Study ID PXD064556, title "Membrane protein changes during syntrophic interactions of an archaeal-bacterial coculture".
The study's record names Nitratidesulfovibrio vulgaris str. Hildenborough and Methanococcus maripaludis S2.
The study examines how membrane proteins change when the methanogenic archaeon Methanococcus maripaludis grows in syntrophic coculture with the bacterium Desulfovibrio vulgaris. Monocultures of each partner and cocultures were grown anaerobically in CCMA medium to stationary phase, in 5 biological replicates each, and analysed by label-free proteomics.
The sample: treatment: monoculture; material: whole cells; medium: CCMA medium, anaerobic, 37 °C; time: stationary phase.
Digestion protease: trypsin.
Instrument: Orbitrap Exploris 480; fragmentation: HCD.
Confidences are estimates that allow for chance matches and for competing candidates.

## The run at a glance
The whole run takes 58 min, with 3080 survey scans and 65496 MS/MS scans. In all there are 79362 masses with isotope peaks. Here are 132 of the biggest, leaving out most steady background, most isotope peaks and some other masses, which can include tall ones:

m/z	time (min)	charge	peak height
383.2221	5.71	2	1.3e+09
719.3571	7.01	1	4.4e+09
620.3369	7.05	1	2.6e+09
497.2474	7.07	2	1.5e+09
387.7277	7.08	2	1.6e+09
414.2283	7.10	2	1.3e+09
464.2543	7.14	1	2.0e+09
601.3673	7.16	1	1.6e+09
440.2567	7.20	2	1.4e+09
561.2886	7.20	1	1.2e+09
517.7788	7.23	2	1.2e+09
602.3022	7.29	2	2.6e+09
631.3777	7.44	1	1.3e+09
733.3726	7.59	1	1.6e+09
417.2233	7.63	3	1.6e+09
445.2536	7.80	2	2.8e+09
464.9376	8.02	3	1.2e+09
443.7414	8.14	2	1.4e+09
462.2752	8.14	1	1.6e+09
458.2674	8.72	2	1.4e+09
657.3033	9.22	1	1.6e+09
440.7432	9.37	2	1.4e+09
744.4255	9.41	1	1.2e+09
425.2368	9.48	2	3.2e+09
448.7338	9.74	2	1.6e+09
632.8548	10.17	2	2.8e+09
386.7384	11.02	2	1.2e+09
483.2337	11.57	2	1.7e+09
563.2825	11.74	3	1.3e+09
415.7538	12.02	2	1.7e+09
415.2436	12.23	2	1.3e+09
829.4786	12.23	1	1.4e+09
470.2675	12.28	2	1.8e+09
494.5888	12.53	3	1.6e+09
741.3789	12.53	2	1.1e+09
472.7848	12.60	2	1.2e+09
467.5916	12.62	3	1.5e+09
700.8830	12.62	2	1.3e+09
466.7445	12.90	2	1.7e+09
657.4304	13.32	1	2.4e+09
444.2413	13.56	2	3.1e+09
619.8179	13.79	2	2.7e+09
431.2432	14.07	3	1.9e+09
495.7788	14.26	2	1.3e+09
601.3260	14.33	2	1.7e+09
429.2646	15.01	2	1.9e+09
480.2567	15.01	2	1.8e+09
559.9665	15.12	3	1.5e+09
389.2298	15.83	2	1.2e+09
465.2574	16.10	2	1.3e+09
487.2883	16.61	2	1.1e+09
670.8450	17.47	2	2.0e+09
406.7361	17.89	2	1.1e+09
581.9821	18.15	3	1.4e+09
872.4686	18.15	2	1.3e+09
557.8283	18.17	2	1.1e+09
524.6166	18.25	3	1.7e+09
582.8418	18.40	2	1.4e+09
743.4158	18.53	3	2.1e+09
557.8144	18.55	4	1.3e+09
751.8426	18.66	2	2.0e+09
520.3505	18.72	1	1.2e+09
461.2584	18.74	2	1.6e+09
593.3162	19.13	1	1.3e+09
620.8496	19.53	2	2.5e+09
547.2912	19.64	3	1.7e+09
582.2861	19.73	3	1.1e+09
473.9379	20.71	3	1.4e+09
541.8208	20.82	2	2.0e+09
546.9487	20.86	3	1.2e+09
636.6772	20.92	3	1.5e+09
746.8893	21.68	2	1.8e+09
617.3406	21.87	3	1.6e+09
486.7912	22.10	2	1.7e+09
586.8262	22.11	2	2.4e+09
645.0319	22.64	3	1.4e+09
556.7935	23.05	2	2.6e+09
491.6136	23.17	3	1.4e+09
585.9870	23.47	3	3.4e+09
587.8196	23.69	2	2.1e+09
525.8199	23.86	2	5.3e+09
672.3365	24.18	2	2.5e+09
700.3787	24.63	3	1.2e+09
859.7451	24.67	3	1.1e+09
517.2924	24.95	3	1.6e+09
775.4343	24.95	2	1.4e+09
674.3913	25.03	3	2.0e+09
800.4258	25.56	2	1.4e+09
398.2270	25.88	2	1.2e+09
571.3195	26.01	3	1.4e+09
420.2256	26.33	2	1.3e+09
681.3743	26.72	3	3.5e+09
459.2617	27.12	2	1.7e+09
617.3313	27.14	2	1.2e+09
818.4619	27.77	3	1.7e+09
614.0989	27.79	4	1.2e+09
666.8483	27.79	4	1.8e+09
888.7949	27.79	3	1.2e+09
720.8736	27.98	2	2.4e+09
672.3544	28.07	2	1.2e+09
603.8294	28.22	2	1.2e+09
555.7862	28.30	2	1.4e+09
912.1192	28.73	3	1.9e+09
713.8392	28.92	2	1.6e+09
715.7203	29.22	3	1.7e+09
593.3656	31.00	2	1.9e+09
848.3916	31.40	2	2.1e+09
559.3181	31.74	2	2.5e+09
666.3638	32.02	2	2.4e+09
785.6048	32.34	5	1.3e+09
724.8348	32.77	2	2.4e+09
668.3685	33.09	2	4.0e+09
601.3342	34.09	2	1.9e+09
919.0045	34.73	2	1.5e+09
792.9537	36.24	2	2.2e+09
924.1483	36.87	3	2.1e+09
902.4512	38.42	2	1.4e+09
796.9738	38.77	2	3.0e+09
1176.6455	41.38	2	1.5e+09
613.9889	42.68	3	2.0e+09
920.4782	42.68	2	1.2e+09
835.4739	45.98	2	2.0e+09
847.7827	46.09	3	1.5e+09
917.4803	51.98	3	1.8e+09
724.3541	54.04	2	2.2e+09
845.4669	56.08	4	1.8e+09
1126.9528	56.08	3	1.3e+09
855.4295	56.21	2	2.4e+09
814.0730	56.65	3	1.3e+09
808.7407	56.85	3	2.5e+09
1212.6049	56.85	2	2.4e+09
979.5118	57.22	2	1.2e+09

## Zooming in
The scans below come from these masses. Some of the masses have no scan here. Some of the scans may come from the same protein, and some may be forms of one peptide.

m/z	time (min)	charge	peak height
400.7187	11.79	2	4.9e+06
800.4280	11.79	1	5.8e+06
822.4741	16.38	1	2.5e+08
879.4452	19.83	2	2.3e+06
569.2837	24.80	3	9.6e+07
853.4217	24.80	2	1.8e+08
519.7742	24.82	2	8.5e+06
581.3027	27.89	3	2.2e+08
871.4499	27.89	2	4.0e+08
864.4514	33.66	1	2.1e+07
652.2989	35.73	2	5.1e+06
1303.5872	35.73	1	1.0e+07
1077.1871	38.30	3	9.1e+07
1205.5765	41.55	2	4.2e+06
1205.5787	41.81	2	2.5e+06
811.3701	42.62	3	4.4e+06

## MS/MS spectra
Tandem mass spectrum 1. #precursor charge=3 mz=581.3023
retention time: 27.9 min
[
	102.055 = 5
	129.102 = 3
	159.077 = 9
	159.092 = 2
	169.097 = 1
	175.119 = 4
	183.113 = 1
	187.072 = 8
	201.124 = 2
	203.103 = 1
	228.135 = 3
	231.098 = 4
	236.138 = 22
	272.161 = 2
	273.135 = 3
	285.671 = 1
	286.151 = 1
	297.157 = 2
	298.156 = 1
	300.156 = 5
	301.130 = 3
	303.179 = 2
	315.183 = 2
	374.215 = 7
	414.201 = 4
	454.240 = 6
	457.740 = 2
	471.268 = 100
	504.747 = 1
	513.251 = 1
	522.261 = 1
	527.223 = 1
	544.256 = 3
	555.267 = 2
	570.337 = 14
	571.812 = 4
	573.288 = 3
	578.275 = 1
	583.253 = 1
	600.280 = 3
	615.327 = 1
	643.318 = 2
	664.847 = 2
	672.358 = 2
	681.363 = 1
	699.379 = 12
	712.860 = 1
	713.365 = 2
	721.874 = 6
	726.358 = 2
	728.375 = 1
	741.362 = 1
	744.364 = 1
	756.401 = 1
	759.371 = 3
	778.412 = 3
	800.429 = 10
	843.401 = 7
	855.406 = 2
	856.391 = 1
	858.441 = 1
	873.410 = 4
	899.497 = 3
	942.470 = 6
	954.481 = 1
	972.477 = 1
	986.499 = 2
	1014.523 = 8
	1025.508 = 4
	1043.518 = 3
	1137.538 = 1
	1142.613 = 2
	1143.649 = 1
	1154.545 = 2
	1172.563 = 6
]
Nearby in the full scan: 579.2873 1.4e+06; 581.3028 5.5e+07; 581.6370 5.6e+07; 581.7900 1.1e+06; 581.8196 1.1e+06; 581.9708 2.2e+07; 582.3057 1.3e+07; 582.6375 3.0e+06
ID: DAINWKDVTEVPAQR, very high
Source protein: Coenzyme F420 hydrogenase subunit alpha (fruA, Q6LXG9)
Peak assignments: 102.055: E immonium; 159.077: a2; 159.092: W immonium; 169.097: internal PA; 175.119: y1; 183.113: internal VT-H2O; 187.072: b2; 201.124: internal VT; 203.103: internal TE-CO; 228.135: internal IN; 231.098: internal TE; 236.138: y4++; 272.161: a3; 273.135: internal NW-CO; 285.671: y5++; 286.151: y2-NH3; 297.157: internal PAQ; 300.156: b3; 301.130: internal NW; 303.179: y2; 315.183: internal WK; 374.215: y3; 414.201: b4; 454.240: y4-NH3; 471.268: y4; 522.261: b9++; 544.256: internal NWKD; 570.337: y5; 571.812: y10++; 578.275: b10-NH3++; 583.253: b5-NH3; 600.280: b5; 664.847: y11++; 681.363: y6-H2O; 699.379: y6; 713.365: y12-NH3++; 721.874: y12++; 728.375: b6; 778.412: y13++; 800.429: y7; 843.401: b7; 899.497: y8; 942.470: b8; 1014.523: y9; 1025.508: b9-H2O; 1043.518: b9; 1142.613: y10; 1154.545: b10-H2O; 1172.563: b10

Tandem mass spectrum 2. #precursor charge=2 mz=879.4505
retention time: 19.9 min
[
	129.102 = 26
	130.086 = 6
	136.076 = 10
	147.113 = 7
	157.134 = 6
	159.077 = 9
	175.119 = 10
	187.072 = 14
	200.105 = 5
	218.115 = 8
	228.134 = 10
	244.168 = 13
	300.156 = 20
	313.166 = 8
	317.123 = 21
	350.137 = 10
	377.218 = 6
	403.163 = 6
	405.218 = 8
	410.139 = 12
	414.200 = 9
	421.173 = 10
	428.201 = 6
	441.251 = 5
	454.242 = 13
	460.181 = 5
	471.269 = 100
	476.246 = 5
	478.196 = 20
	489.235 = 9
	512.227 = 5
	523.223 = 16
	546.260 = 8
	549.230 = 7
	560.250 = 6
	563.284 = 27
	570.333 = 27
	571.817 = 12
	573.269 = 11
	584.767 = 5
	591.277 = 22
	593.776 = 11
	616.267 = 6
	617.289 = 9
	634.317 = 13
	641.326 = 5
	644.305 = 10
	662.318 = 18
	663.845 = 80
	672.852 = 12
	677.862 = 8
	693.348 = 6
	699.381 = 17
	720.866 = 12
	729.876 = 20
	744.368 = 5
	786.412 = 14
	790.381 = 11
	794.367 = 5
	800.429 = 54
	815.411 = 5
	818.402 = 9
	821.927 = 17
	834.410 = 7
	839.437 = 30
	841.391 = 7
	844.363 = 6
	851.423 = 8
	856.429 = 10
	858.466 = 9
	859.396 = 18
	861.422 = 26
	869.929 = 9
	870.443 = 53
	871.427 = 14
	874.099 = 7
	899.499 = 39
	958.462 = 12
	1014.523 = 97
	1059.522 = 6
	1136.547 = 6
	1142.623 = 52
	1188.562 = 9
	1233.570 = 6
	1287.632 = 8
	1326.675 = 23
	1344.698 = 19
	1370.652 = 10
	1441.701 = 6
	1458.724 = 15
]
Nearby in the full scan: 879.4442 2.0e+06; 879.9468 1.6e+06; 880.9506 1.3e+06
Against scan 1, the neutral mass is about 16.00 Da heavier. Shared peaks include scan 1's y4, y5, y6, y7, y8, y9, y10 and y10++. Moved by the same mass: scan 1's b5 to 616.267, b6 to 744.368, b7 to 859.396, b8 to 958.462, b9 to 1059.522.
ID: DAINW(ox)KDVTEVPAQR, high
Source protein: Coenzyme F420 hydrogenase subunit alpha (fruA, Q6LXG9)
Peak assignments: 159.077: a2; 175.119: y1; 187.072: b2; 200.105: internal AQ; 228.134: internal IN; 300.156: b3; 317.123: internal NW(ox); 414.200: b4; 441.251: y8-H2O++; 454.242: y4-NH3; 471.269: y4; 560.250: internal NW(ox)KD; 570.333: y5; 571.817: y10++; 616.267: b5; 644.305: b11++; 663.845: y11-H2O++; 672.852: y11++; 699.381: y6; 720.866: y12-H2O++; 729.876: y12++; 744.368: b6; 786.412: y13++; 800.429: y7; 821.927: y14++; 841.391: b7-H2O; 859.396: b7; 870.443: precursor-H2O++; 899.499: y8; 958.462: b8; 1014.523: y9; 1059.522: b9; 1142.623: y10; 1188.562: b10; 1287.632: b11; 1326.675: y11-H2O; 1344.698: y11; 1441.701: y12-NH3; 1458.724: y12

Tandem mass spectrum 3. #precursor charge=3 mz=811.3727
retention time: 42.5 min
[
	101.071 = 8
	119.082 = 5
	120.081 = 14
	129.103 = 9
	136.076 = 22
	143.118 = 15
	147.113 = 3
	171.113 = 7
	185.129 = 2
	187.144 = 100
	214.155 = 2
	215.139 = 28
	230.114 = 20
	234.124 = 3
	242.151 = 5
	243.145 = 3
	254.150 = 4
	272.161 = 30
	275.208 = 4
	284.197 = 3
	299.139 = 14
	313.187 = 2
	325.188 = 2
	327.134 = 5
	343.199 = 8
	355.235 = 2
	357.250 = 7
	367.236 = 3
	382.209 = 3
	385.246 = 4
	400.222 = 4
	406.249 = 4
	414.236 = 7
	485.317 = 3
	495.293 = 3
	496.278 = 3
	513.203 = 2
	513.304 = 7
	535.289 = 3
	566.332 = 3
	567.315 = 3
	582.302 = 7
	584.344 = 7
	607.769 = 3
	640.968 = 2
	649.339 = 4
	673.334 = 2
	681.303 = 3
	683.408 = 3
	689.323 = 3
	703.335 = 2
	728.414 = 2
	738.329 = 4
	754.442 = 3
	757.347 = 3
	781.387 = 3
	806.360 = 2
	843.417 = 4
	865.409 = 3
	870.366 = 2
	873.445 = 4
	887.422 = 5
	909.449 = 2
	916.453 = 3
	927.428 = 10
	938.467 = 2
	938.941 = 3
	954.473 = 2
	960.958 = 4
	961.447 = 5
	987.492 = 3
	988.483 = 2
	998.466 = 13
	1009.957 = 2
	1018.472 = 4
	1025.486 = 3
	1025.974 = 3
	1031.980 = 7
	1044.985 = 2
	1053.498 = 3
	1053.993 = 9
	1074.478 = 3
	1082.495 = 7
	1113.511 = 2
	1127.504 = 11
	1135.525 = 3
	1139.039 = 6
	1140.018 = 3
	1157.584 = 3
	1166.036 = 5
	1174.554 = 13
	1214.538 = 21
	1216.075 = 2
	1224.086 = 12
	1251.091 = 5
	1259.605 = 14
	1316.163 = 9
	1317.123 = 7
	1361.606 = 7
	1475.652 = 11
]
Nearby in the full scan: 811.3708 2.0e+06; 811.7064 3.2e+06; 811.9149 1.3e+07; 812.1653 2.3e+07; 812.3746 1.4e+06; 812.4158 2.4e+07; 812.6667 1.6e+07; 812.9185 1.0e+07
ID: no confident match

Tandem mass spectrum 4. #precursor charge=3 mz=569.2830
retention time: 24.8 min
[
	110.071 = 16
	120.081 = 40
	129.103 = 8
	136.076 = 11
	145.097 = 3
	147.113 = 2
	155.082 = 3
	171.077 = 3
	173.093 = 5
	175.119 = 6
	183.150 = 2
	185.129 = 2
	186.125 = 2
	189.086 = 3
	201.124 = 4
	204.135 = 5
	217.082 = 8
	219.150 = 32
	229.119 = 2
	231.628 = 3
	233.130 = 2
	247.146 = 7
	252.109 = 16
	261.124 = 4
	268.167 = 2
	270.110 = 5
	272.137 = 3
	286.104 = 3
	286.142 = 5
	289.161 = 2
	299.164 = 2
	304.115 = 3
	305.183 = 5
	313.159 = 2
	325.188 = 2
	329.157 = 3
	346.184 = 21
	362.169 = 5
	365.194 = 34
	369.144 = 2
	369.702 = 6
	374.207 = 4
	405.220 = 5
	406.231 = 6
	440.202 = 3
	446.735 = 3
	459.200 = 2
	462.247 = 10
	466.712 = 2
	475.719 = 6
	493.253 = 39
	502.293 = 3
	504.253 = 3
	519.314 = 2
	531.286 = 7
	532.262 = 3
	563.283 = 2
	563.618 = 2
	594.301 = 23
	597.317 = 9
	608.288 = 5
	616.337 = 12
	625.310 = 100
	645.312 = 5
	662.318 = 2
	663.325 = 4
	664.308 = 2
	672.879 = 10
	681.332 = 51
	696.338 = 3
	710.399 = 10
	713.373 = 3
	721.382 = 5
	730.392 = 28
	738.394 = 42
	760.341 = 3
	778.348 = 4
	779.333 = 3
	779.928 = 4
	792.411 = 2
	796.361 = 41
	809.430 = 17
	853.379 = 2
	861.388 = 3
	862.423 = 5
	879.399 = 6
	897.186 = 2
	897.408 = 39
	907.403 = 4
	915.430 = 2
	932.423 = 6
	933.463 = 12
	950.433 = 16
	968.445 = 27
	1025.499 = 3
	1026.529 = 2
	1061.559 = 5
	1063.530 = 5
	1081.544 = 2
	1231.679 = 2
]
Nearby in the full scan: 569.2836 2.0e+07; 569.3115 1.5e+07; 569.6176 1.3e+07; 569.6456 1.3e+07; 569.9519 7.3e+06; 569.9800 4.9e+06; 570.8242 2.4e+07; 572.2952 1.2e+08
ID: HNLPYIATDSTFGNR, very high
Source protein: Coenzyme F420 hydrogenase subunit alpha (fruA, Q6LXG9)
Peak assignments: 110.071: H immonium; 120.081: F immonium; 136.076: Y immonium; 145.097: internal AT-CO; 155.082: internal AT-H2O; 171.077: internal ST-H2O; 173.093: internal AT; 175.119: y1; 185.129: internal IA; 189.086: internal ST; 217.082: internal TD; 231.628: b4++; 233.130: internal PY-CO; 252.109: b2; 261.124: internal PY; 272.137: y2-NH3; 286.104: internal TDS-H2O; 289.161: y2; 304.115: internal TDS; 313.159: b5++; 325.188: internal NLP; 329.157: y3-NH3; 346.184: y3; 365.194: b3; 369.702: b6++; 374.207: internal LPY; 405.220: b7++; 440.202: y8-H2O++; 446.735: b8-H2O++; 462.247: b4; 475.719: y9-H2O++; 493.253: y4; 504.253: b9-H2O++; 532.262: y10-H2O++; 563.283: precursor-H2O+++; 563.618: precursor-H2O+++ isotope; 594.301: y5; 597.317: a5; 608.288: b5-NH3; 625.310: b5; 662.318: y12-H2O++; 663.325: y6-H2O; 664.308: y6-NH3; 681.332: y6; 710.399: a6; 738.394: b6; 778.348: y7-H2O; 779.333: y7-NH3; 792.411: b7-NH3; 796.361: y7; 809.430: b7; 879.399: y8-H2O; 897.408: y8; 950.433: y9-H2O; 968.445: y9; 1025.499: b9
Probably mixed in: FVDIGLKADNNITTGK (3+), giving 147.113: y1; 204.135: y2; 247.146: b2; 305.183: y3; 362.169: b3; 406.231: y4; 519.314: y5; 862.423: y8; 933.463: y9; 1061.559: y10

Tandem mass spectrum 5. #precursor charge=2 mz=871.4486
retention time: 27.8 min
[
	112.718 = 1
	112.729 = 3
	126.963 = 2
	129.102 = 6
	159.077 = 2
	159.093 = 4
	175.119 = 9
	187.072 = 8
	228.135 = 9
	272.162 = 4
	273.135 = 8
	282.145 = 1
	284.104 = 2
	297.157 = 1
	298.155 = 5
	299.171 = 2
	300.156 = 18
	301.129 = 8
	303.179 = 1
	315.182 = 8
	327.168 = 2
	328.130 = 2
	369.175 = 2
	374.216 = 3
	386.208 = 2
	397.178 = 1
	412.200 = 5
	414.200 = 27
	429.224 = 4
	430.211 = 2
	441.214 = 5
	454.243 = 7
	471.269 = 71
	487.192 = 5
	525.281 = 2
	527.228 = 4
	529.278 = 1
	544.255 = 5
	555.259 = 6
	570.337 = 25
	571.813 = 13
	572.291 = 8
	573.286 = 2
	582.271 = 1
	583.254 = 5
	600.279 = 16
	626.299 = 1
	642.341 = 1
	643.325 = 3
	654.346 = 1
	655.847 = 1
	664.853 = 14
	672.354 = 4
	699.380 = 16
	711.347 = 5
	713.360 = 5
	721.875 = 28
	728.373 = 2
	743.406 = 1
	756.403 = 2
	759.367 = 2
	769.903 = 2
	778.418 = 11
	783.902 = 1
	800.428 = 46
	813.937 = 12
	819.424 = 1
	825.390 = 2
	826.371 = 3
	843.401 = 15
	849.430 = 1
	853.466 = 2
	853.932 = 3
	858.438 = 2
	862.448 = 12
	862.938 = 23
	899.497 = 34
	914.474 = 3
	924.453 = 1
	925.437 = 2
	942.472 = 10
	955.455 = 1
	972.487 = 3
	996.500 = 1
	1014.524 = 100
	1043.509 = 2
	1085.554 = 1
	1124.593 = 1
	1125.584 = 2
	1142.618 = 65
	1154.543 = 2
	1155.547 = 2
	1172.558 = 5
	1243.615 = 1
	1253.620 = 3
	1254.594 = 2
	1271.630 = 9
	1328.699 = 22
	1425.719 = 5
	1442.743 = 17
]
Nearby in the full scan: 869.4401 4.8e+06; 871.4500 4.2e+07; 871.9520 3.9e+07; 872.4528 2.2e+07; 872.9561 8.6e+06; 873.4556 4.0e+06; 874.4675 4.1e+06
The same neutral mass as scan 1, in a different charge state and at about the same time. Recurring here: that scan's y7, y8, y9, y10, y10++, y11++, y12++ and y13++.
ID: DAINWKDVTEVPAQR, very high
Source protein: Coenzyme F420 hydrogenase subunit alpha (fruA, Q6LXG9)
Peak assignments: 159.077: a2; 159.093: W immonium; 175.119: y1; 187.072: b2; 228.135: internal IN; 272.162: a3; 273.135: internal NW-CO; 282.145: b3-H2O; 297.157: internal PAQ; 299.171: internal AIN; 300.156: b3; 301.129: internal NW; 303.179: y2; 315.182: internal WK; 374.216: y3; 414.200: b4; 429.224: internal NWK; 430.211: internal WKD; 454.243: y4-NH3; 471.269: y4; 529.278: internal WKDV; 544.255: internal NWKD; 570.337: y5; 571.813: y10++; 582.271: b5-H2O; 583.254: b5-NH3; 600.279: b5; 655.847: y11-H2O++; 664.853: y11++; 699.380: y6; 711.347: b6-NH3; 713.360: y12-NH3++; 721.875: y12++; 728.373: b6; 769.903: y13-NH3++; 778.418: y13++; 800.428: y7; 813.937: y14++; 825.390: b7-H2O; 826.371: b7-NH3; 843.401: b7; 862.448: precursor-H2O++; 862.938: precursor-NH3++; 899.497: y8; 914.474: a8; 924.453: b8-H2O; 925.437: b8-NH3; 942.472: b8; 1014.524: y9; 1043.509: b9; 1125.584: y10-NH3; 1142.618: y10; 1154.543: b10-H2O; 1155.547: b10-H2O isotope; 1172.558: b10; 1253.620: b11-H2O; 1254.594: b11-NH3; 1271.630: b11; 1328.699: y11; 1425.719: y12-NH3; 1442.743: y12

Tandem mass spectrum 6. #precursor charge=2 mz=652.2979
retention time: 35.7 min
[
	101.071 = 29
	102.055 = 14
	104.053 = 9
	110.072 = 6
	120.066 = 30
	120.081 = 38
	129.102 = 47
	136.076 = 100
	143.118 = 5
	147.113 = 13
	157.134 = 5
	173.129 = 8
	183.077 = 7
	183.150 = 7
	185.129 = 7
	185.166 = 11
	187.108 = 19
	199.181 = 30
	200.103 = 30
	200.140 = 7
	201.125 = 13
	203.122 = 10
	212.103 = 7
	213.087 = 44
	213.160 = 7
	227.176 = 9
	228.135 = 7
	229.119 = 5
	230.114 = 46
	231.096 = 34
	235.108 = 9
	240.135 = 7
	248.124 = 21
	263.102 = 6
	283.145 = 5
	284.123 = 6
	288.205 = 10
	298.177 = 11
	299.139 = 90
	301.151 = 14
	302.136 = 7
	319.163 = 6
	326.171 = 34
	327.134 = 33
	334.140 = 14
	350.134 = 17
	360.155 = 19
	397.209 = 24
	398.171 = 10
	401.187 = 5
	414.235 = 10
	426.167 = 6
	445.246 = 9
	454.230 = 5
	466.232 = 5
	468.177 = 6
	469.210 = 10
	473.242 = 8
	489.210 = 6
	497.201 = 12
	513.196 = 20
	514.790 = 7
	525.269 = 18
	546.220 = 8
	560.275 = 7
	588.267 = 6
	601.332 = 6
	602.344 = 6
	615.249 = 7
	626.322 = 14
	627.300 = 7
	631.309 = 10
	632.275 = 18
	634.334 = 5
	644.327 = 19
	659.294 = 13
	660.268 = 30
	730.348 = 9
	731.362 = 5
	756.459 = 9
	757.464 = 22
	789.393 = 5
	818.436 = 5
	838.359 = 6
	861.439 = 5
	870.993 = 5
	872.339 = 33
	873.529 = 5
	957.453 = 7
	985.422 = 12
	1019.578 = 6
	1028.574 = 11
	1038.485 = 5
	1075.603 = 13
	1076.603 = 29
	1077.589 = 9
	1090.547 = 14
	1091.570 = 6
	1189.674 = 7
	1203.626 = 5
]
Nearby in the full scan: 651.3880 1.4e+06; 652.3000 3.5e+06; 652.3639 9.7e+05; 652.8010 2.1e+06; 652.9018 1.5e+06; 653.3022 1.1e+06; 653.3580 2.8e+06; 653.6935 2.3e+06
ID: YYADFPDIAQT, very high
Source protein: Coenzyme F420 hydrogenase subunit alpha (fruA, Q6LXG9)
Peak assignments: 101.071: Q immonium; 102.055: y1-H2O; 120.066: y1; 120.081: F immonium; 136.076: Y immonium; 157.134: internal IA-CO; 185.129: internal IA; 200.103: internal AQ; 201.125: internal DI-CO; 213.087: internal PD; 229.119: internal DI; 230.114: y2-H2O; 231.096: y2-NH3; 235.108: internal YA; 248.124: y2; 263.102: internal DF; 299.139: a2; 301.151: y3-H2O; 302.136: y3-NH3; 319.163: y3; 326.171: internal PDI; 327.134: b2; 334.140: internal ADF; 350.134: internal YAD; 360.155: internal DFP; 397.209: internal PDIA; 398.171: b3; 414.235: y4-H2O; 473.242: internal FPDI; 497.201: internal YADF; 513.196: b4; 525.269: internal PDIAQ; 626.322: y6-H2O; 627.300: y6-NH3; 632.275: a5; 644.327: y6; 660.268: b5; 872.339: b7; 985.422: b8

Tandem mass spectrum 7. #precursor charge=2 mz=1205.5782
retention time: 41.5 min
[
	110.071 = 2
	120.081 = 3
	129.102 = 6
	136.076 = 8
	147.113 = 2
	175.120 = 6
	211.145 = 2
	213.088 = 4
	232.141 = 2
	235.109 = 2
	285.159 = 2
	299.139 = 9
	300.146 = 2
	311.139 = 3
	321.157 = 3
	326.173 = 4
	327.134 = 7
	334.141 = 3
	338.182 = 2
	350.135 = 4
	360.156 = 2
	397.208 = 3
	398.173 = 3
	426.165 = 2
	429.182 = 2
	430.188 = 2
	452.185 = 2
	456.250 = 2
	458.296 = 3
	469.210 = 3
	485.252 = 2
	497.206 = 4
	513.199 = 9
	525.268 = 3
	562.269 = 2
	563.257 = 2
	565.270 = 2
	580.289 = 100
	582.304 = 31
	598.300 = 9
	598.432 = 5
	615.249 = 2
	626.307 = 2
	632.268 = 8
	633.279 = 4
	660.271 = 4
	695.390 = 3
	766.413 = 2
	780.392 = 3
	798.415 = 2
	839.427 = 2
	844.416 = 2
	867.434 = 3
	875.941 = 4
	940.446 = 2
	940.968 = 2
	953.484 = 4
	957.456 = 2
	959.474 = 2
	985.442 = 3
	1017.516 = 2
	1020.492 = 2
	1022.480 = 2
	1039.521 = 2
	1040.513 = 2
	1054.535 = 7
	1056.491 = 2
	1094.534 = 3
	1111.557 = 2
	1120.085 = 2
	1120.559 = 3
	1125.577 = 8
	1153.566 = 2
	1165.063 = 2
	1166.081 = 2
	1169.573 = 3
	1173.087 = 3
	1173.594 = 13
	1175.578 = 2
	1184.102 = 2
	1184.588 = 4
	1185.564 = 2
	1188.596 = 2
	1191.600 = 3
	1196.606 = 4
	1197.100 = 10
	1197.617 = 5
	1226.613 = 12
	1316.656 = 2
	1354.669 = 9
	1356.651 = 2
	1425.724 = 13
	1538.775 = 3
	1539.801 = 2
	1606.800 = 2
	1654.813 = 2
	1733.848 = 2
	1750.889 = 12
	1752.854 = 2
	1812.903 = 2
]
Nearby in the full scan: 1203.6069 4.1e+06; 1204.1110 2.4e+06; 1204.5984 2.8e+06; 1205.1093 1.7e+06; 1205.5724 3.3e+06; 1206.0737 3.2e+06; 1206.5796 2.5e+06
ID: no peptide assigned

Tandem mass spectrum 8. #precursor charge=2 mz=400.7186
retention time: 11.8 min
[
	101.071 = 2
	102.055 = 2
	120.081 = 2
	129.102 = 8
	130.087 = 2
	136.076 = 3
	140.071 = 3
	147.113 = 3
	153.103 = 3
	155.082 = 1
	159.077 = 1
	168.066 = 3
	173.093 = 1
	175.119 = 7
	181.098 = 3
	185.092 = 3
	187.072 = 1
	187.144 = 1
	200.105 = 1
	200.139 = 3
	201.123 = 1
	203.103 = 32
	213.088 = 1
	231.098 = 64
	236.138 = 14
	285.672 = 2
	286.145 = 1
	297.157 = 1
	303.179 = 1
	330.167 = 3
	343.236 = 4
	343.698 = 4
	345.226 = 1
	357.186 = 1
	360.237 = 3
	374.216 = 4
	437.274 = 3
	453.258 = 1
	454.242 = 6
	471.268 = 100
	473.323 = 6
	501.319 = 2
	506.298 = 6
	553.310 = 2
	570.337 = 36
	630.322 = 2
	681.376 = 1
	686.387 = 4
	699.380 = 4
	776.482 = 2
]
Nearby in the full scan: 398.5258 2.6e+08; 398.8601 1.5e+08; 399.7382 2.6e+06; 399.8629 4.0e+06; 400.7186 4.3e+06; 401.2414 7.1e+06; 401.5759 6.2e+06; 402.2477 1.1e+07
Against scan 5, the neutral mass is about 941.46 Da lighter. Shared peaks include that scan's y1, y2, y3, y4, y5 and y6. Moved by the same mass: scan 5's b10 to 231.098 (b2 here), b11 to 330.167 (b3 here).
ID: TEVPAQR, very high
Source protein: Coenzyme F420 hydrogenase subunit alpha (fruA, Q6LXG9)
Peak assignments: 101.071: Q immonium; 102.055: E immonium; 175.119: y1; 200.105: internal AQ; 203.103: a2; 213.088: b2-H2O; 231.098: b2; 236.138: y4++; 285.672: y5++; 297.157: internal PAQ; 303.179: y2; 330.167: b3; 357.186: y3-NH3; 374.216: y3; 453.258: y4-H2O; 454.242: y4-NH3; 471.268: y4; 553.310: y5-NH3; 570.337: y5; 681.376: y6-H2O; 699.380: y6

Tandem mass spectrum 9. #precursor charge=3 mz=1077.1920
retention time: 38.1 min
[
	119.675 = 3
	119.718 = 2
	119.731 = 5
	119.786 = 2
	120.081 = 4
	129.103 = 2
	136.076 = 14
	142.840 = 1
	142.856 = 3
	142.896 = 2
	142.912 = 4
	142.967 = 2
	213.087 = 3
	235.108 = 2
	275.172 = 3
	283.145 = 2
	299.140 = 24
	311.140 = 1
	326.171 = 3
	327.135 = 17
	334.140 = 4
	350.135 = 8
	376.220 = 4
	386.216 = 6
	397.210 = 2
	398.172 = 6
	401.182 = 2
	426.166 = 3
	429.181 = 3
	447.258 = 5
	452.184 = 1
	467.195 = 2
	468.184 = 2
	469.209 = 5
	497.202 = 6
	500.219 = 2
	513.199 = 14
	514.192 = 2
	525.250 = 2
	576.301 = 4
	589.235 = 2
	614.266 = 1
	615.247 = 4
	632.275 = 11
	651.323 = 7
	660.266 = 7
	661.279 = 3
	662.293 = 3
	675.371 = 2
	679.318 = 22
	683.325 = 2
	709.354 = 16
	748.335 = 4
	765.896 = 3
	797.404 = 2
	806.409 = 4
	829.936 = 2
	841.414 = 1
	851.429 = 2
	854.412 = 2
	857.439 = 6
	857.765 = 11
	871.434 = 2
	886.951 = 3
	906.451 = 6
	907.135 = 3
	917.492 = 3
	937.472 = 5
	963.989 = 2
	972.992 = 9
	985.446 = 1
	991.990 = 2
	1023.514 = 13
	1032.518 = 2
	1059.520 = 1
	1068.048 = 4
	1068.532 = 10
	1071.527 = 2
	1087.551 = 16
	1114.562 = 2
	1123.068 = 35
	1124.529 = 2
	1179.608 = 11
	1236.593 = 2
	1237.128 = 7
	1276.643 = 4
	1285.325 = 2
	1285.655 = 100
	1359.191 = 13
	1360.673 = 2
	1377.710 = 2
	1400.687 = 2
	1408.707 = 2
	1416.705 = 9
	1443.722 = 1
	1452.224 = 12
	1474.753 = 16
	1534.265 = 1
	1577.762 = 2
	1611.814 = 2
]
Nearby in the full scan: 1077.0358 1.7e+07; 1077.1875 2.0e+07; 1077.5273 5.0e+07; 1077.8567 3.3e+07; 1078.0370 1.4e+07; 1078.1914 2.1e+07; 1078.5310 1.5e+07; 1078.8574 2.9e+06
Against scan 6, this peptide measures about 1925.97 Da heavier. Recurring here: scan 6's b2, b3, b4 and b5.
ID: YYADFPDIAQTATNQIPFYRGNPAEGGPR, very high
Source protein: Coenzyme F420 hydrogenase subunit alpha (fruA, Q6LXG9)
Peak assignments: 120.081: F immonium; 136.076: Y immonium; 213.087: internal PD; 235.108: internal YA; 283.145: internal FY-CO; 299.140: a2; 311.140: internal FY; 326.171: internal PDI; 327.135: b2; 334.140: internal ADF; 350.135: internal YAD; 386.216: y4; 397.210: internal PDIA; 398.172: b3; 497.202: internal YADF; 513.199: b4; 632.275: a5; 660.266: b5; 709.354: y13++; 765.896: y14++; 797.404: y8; 829.936: y15++; 854.412: y9; 886.951: y16++; 937.472: y17++; 963.989: y18-H2O++; 972.992: y18++; 985.446: b8; 1023.514: y19++; 1071.527: precursor-NH3+++; 1087.551: y20++; 1114.562: y21-NH3++; 1123.068: y21++; 1179.608: y22++; 1237.128: y23++; 1276.643: y24-H2O++; 1285.655: y24++; 1359.191: y25++; 1400.687: y13-NH3; 1416.705: y26++; 1443.722: y27-NH3++; 1452.224: y27++
Probably mixed in: GLGNAEHPTMLDELVEATGAK (2+), giving 275.172: y3; 376.220: y4; 447.258: y5; 576.301: y6; 675.371: y7; 679.318: b7; 1377.710: y13; 1474.753: y14; 1611.814: y15

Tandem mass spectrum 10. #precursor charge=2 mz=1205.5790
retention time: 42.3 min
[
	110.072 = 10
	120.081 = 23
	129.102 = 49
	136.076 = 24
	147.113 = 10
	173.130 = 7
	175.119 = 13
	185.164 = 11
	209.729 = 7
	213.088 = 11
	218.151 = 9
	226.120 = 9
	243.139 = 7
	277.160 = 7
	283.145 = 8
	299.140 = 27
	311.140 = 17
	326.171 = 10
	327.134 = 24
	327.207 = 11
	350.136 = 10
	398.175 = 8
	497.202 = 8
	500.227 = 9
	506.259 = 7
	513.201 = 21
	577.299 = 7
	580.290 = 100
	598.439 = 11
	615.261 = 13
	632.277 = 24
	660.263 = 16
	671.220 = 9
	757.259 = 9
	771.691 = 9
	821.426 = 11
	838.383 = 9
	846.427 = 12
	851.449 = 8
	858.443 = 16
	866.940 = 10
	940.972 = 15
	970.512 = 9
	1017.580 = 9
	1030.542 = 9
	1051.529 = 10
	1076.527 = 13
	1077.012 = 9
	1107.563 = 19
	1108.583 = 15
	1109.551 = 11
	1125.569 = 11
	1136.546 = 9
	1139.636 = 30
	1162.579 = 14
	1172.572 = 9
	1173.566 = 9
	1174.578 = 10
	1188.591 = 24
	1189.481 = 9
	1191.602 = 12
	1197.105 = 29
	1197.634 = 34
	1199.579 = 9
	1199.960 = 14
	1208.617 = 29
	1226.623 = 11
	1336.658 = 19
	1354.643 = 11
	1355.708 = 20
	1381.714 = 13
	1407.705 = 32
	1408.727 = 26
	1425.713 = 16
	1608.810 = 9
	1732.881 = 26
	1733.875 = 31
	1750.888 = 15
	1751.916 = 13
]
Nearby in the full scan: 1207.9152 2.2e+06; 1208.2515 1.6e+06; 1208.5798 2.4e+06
ID: YYADFPDIAQTATNQIP(ox)FYR, very low
Source protein: Coenzyme F420 hydrogenase subunit alpha (fruA, Q6LXG9), if the peptide is right
Peak assignments: 120.081: F immonium; 136.076: Y immonium; 175.119: y1; 299.140: a2; 326.171: internal PDI; 327.134: b2; 350.136: internal YAD; 398.175: b3; 497.202: internal YADF; 513.201: b4; 580.290: y4-H2O; 632.277: a5; 660.263: b5; 866.940: y15-H2O++; 940.972: y16-NH3++; 1107.563: y9-H2O; 1125.569: y9; 1208.617: y10-H2O; 1226.623: y10; 1336.658: y11-H2O; 1407.705: y12-H2O; 1425.713: y12; 1732.881: y15-H2O; 1733.875: y15-NH3; 1750.888: y15

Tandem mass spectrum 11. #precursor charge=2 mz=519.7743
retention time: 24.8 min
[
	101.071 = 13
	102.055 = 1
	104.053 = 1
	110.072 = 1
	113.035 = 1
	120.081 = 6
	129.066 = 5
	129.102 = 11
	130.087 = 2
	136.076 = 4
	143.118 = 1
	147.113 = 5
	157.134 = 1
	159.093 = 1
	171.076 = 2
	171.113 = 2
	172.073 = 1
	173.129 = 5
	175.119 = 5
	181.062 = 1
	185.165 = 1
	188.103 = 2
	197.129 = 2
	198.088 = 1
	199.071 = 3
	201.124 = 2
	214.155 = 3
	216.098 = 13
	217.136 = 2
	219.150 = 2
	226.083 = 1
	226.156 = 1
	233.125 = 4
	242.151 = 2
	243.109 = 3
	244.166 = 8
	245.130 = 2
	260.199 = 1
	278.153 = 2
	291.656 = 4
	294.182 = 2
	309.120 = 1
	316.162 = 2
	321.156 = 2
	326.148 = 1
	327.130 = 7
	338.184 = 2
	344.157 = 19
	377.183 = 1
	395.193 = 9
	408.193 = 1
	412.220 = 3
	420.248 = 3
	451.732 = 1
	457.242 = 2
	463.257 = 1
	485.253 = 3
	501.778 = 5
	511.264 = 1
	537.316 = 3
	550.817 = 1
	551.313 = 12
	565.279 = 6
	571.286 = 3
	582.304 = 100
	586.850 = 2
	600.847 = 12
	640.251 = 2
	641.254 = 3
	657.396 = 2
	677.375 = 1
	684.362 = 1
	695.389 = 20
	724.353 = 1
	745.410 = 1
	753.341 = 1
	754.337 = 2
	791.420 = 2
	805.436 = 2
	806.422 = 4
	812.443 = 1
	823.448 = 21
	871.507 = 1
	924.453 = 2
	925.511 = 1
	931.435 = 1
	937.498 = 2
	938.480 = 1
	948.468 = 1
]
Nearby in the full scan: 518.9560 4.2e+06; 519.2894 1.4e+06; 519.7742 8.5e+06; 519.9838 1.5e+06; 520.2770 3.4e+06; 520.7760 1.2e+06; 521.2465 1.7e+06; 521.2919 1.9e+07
ID: TNQIPFYR, very high
Source protein: Coenzyme F420 hydrogenase subunit alpha (fruA, Q6LXG9)
Peak assignments: 101.071: Q immonium; 120.081: F immonium; 136.076: Y immonium; 175.119: y1; 188.103: a2; 198.088: b2-H2O; 199.071: b2-NH3; 214.155: internal QI-CO; 216.098: b2; 217.136: internal PF-CO; 242.151: internal QI; 243.109: internal NQ; 245.130: internal PF; 291.656: y4++; 316.162: a3; 321.156: y2-NH3; 326.148: b3-H2O; 327.130: b3-NH3; 338.184: y2; 344.157: b3; 408.193: internal PFY; 457.242: b4; 485.253: y3; 511.264: precursor-NH3++; 565.279: y4-NH3; 582.304: y4; 695.389: y5; 806.422: y6-NH3; 823.448: y6; 937.498: y7

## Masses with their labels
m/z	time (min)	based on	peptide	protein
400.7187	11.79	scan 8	TEVPAQR	fruA
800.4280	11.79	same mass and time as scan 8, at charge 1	TEVPAQR	fruA
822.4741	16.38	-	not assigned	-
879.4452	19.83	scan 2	DAINW(ox)KDVTEVPAQR	fruA
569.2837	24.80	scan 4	HNLPYIATDSTFGNR	fruA
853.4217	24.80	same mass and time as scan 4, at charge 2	HNLPYIATDSTFGNR	fruA
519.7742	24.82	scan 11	TNQIPFYR	fruA
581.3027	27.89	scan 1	DAINWKDVTEVPAQR	fruA
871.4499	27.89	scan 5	DAINWKDVTEVPAQR	fruA
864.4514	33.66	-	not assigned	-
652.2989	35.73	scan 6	YYADFPDIAQT	fruA
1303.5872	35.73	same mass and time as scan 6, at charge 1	YYADFPDIAQT	fruA
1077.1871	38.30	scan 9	YYADFPDIAQTATNQIPFYRGNPAEGGPR	fruA
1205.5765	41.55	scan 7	not assigned	-
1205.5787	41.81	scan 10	YYADFPDIAQTATNQIP(ox)FYR (only a guess)	fruA, if the peptide is right
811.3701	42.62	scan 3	not assigned	-

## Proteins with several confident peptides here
- Scans 1, 2, 4, 5, 6, 8, 9 and 11: 6 peptides of Coenzyme F420 hydrogenase subunit alpha (fruA, Q6LXG9). These scans cover residues 212-270 of its 414 residues. Scan 10 may belong here too.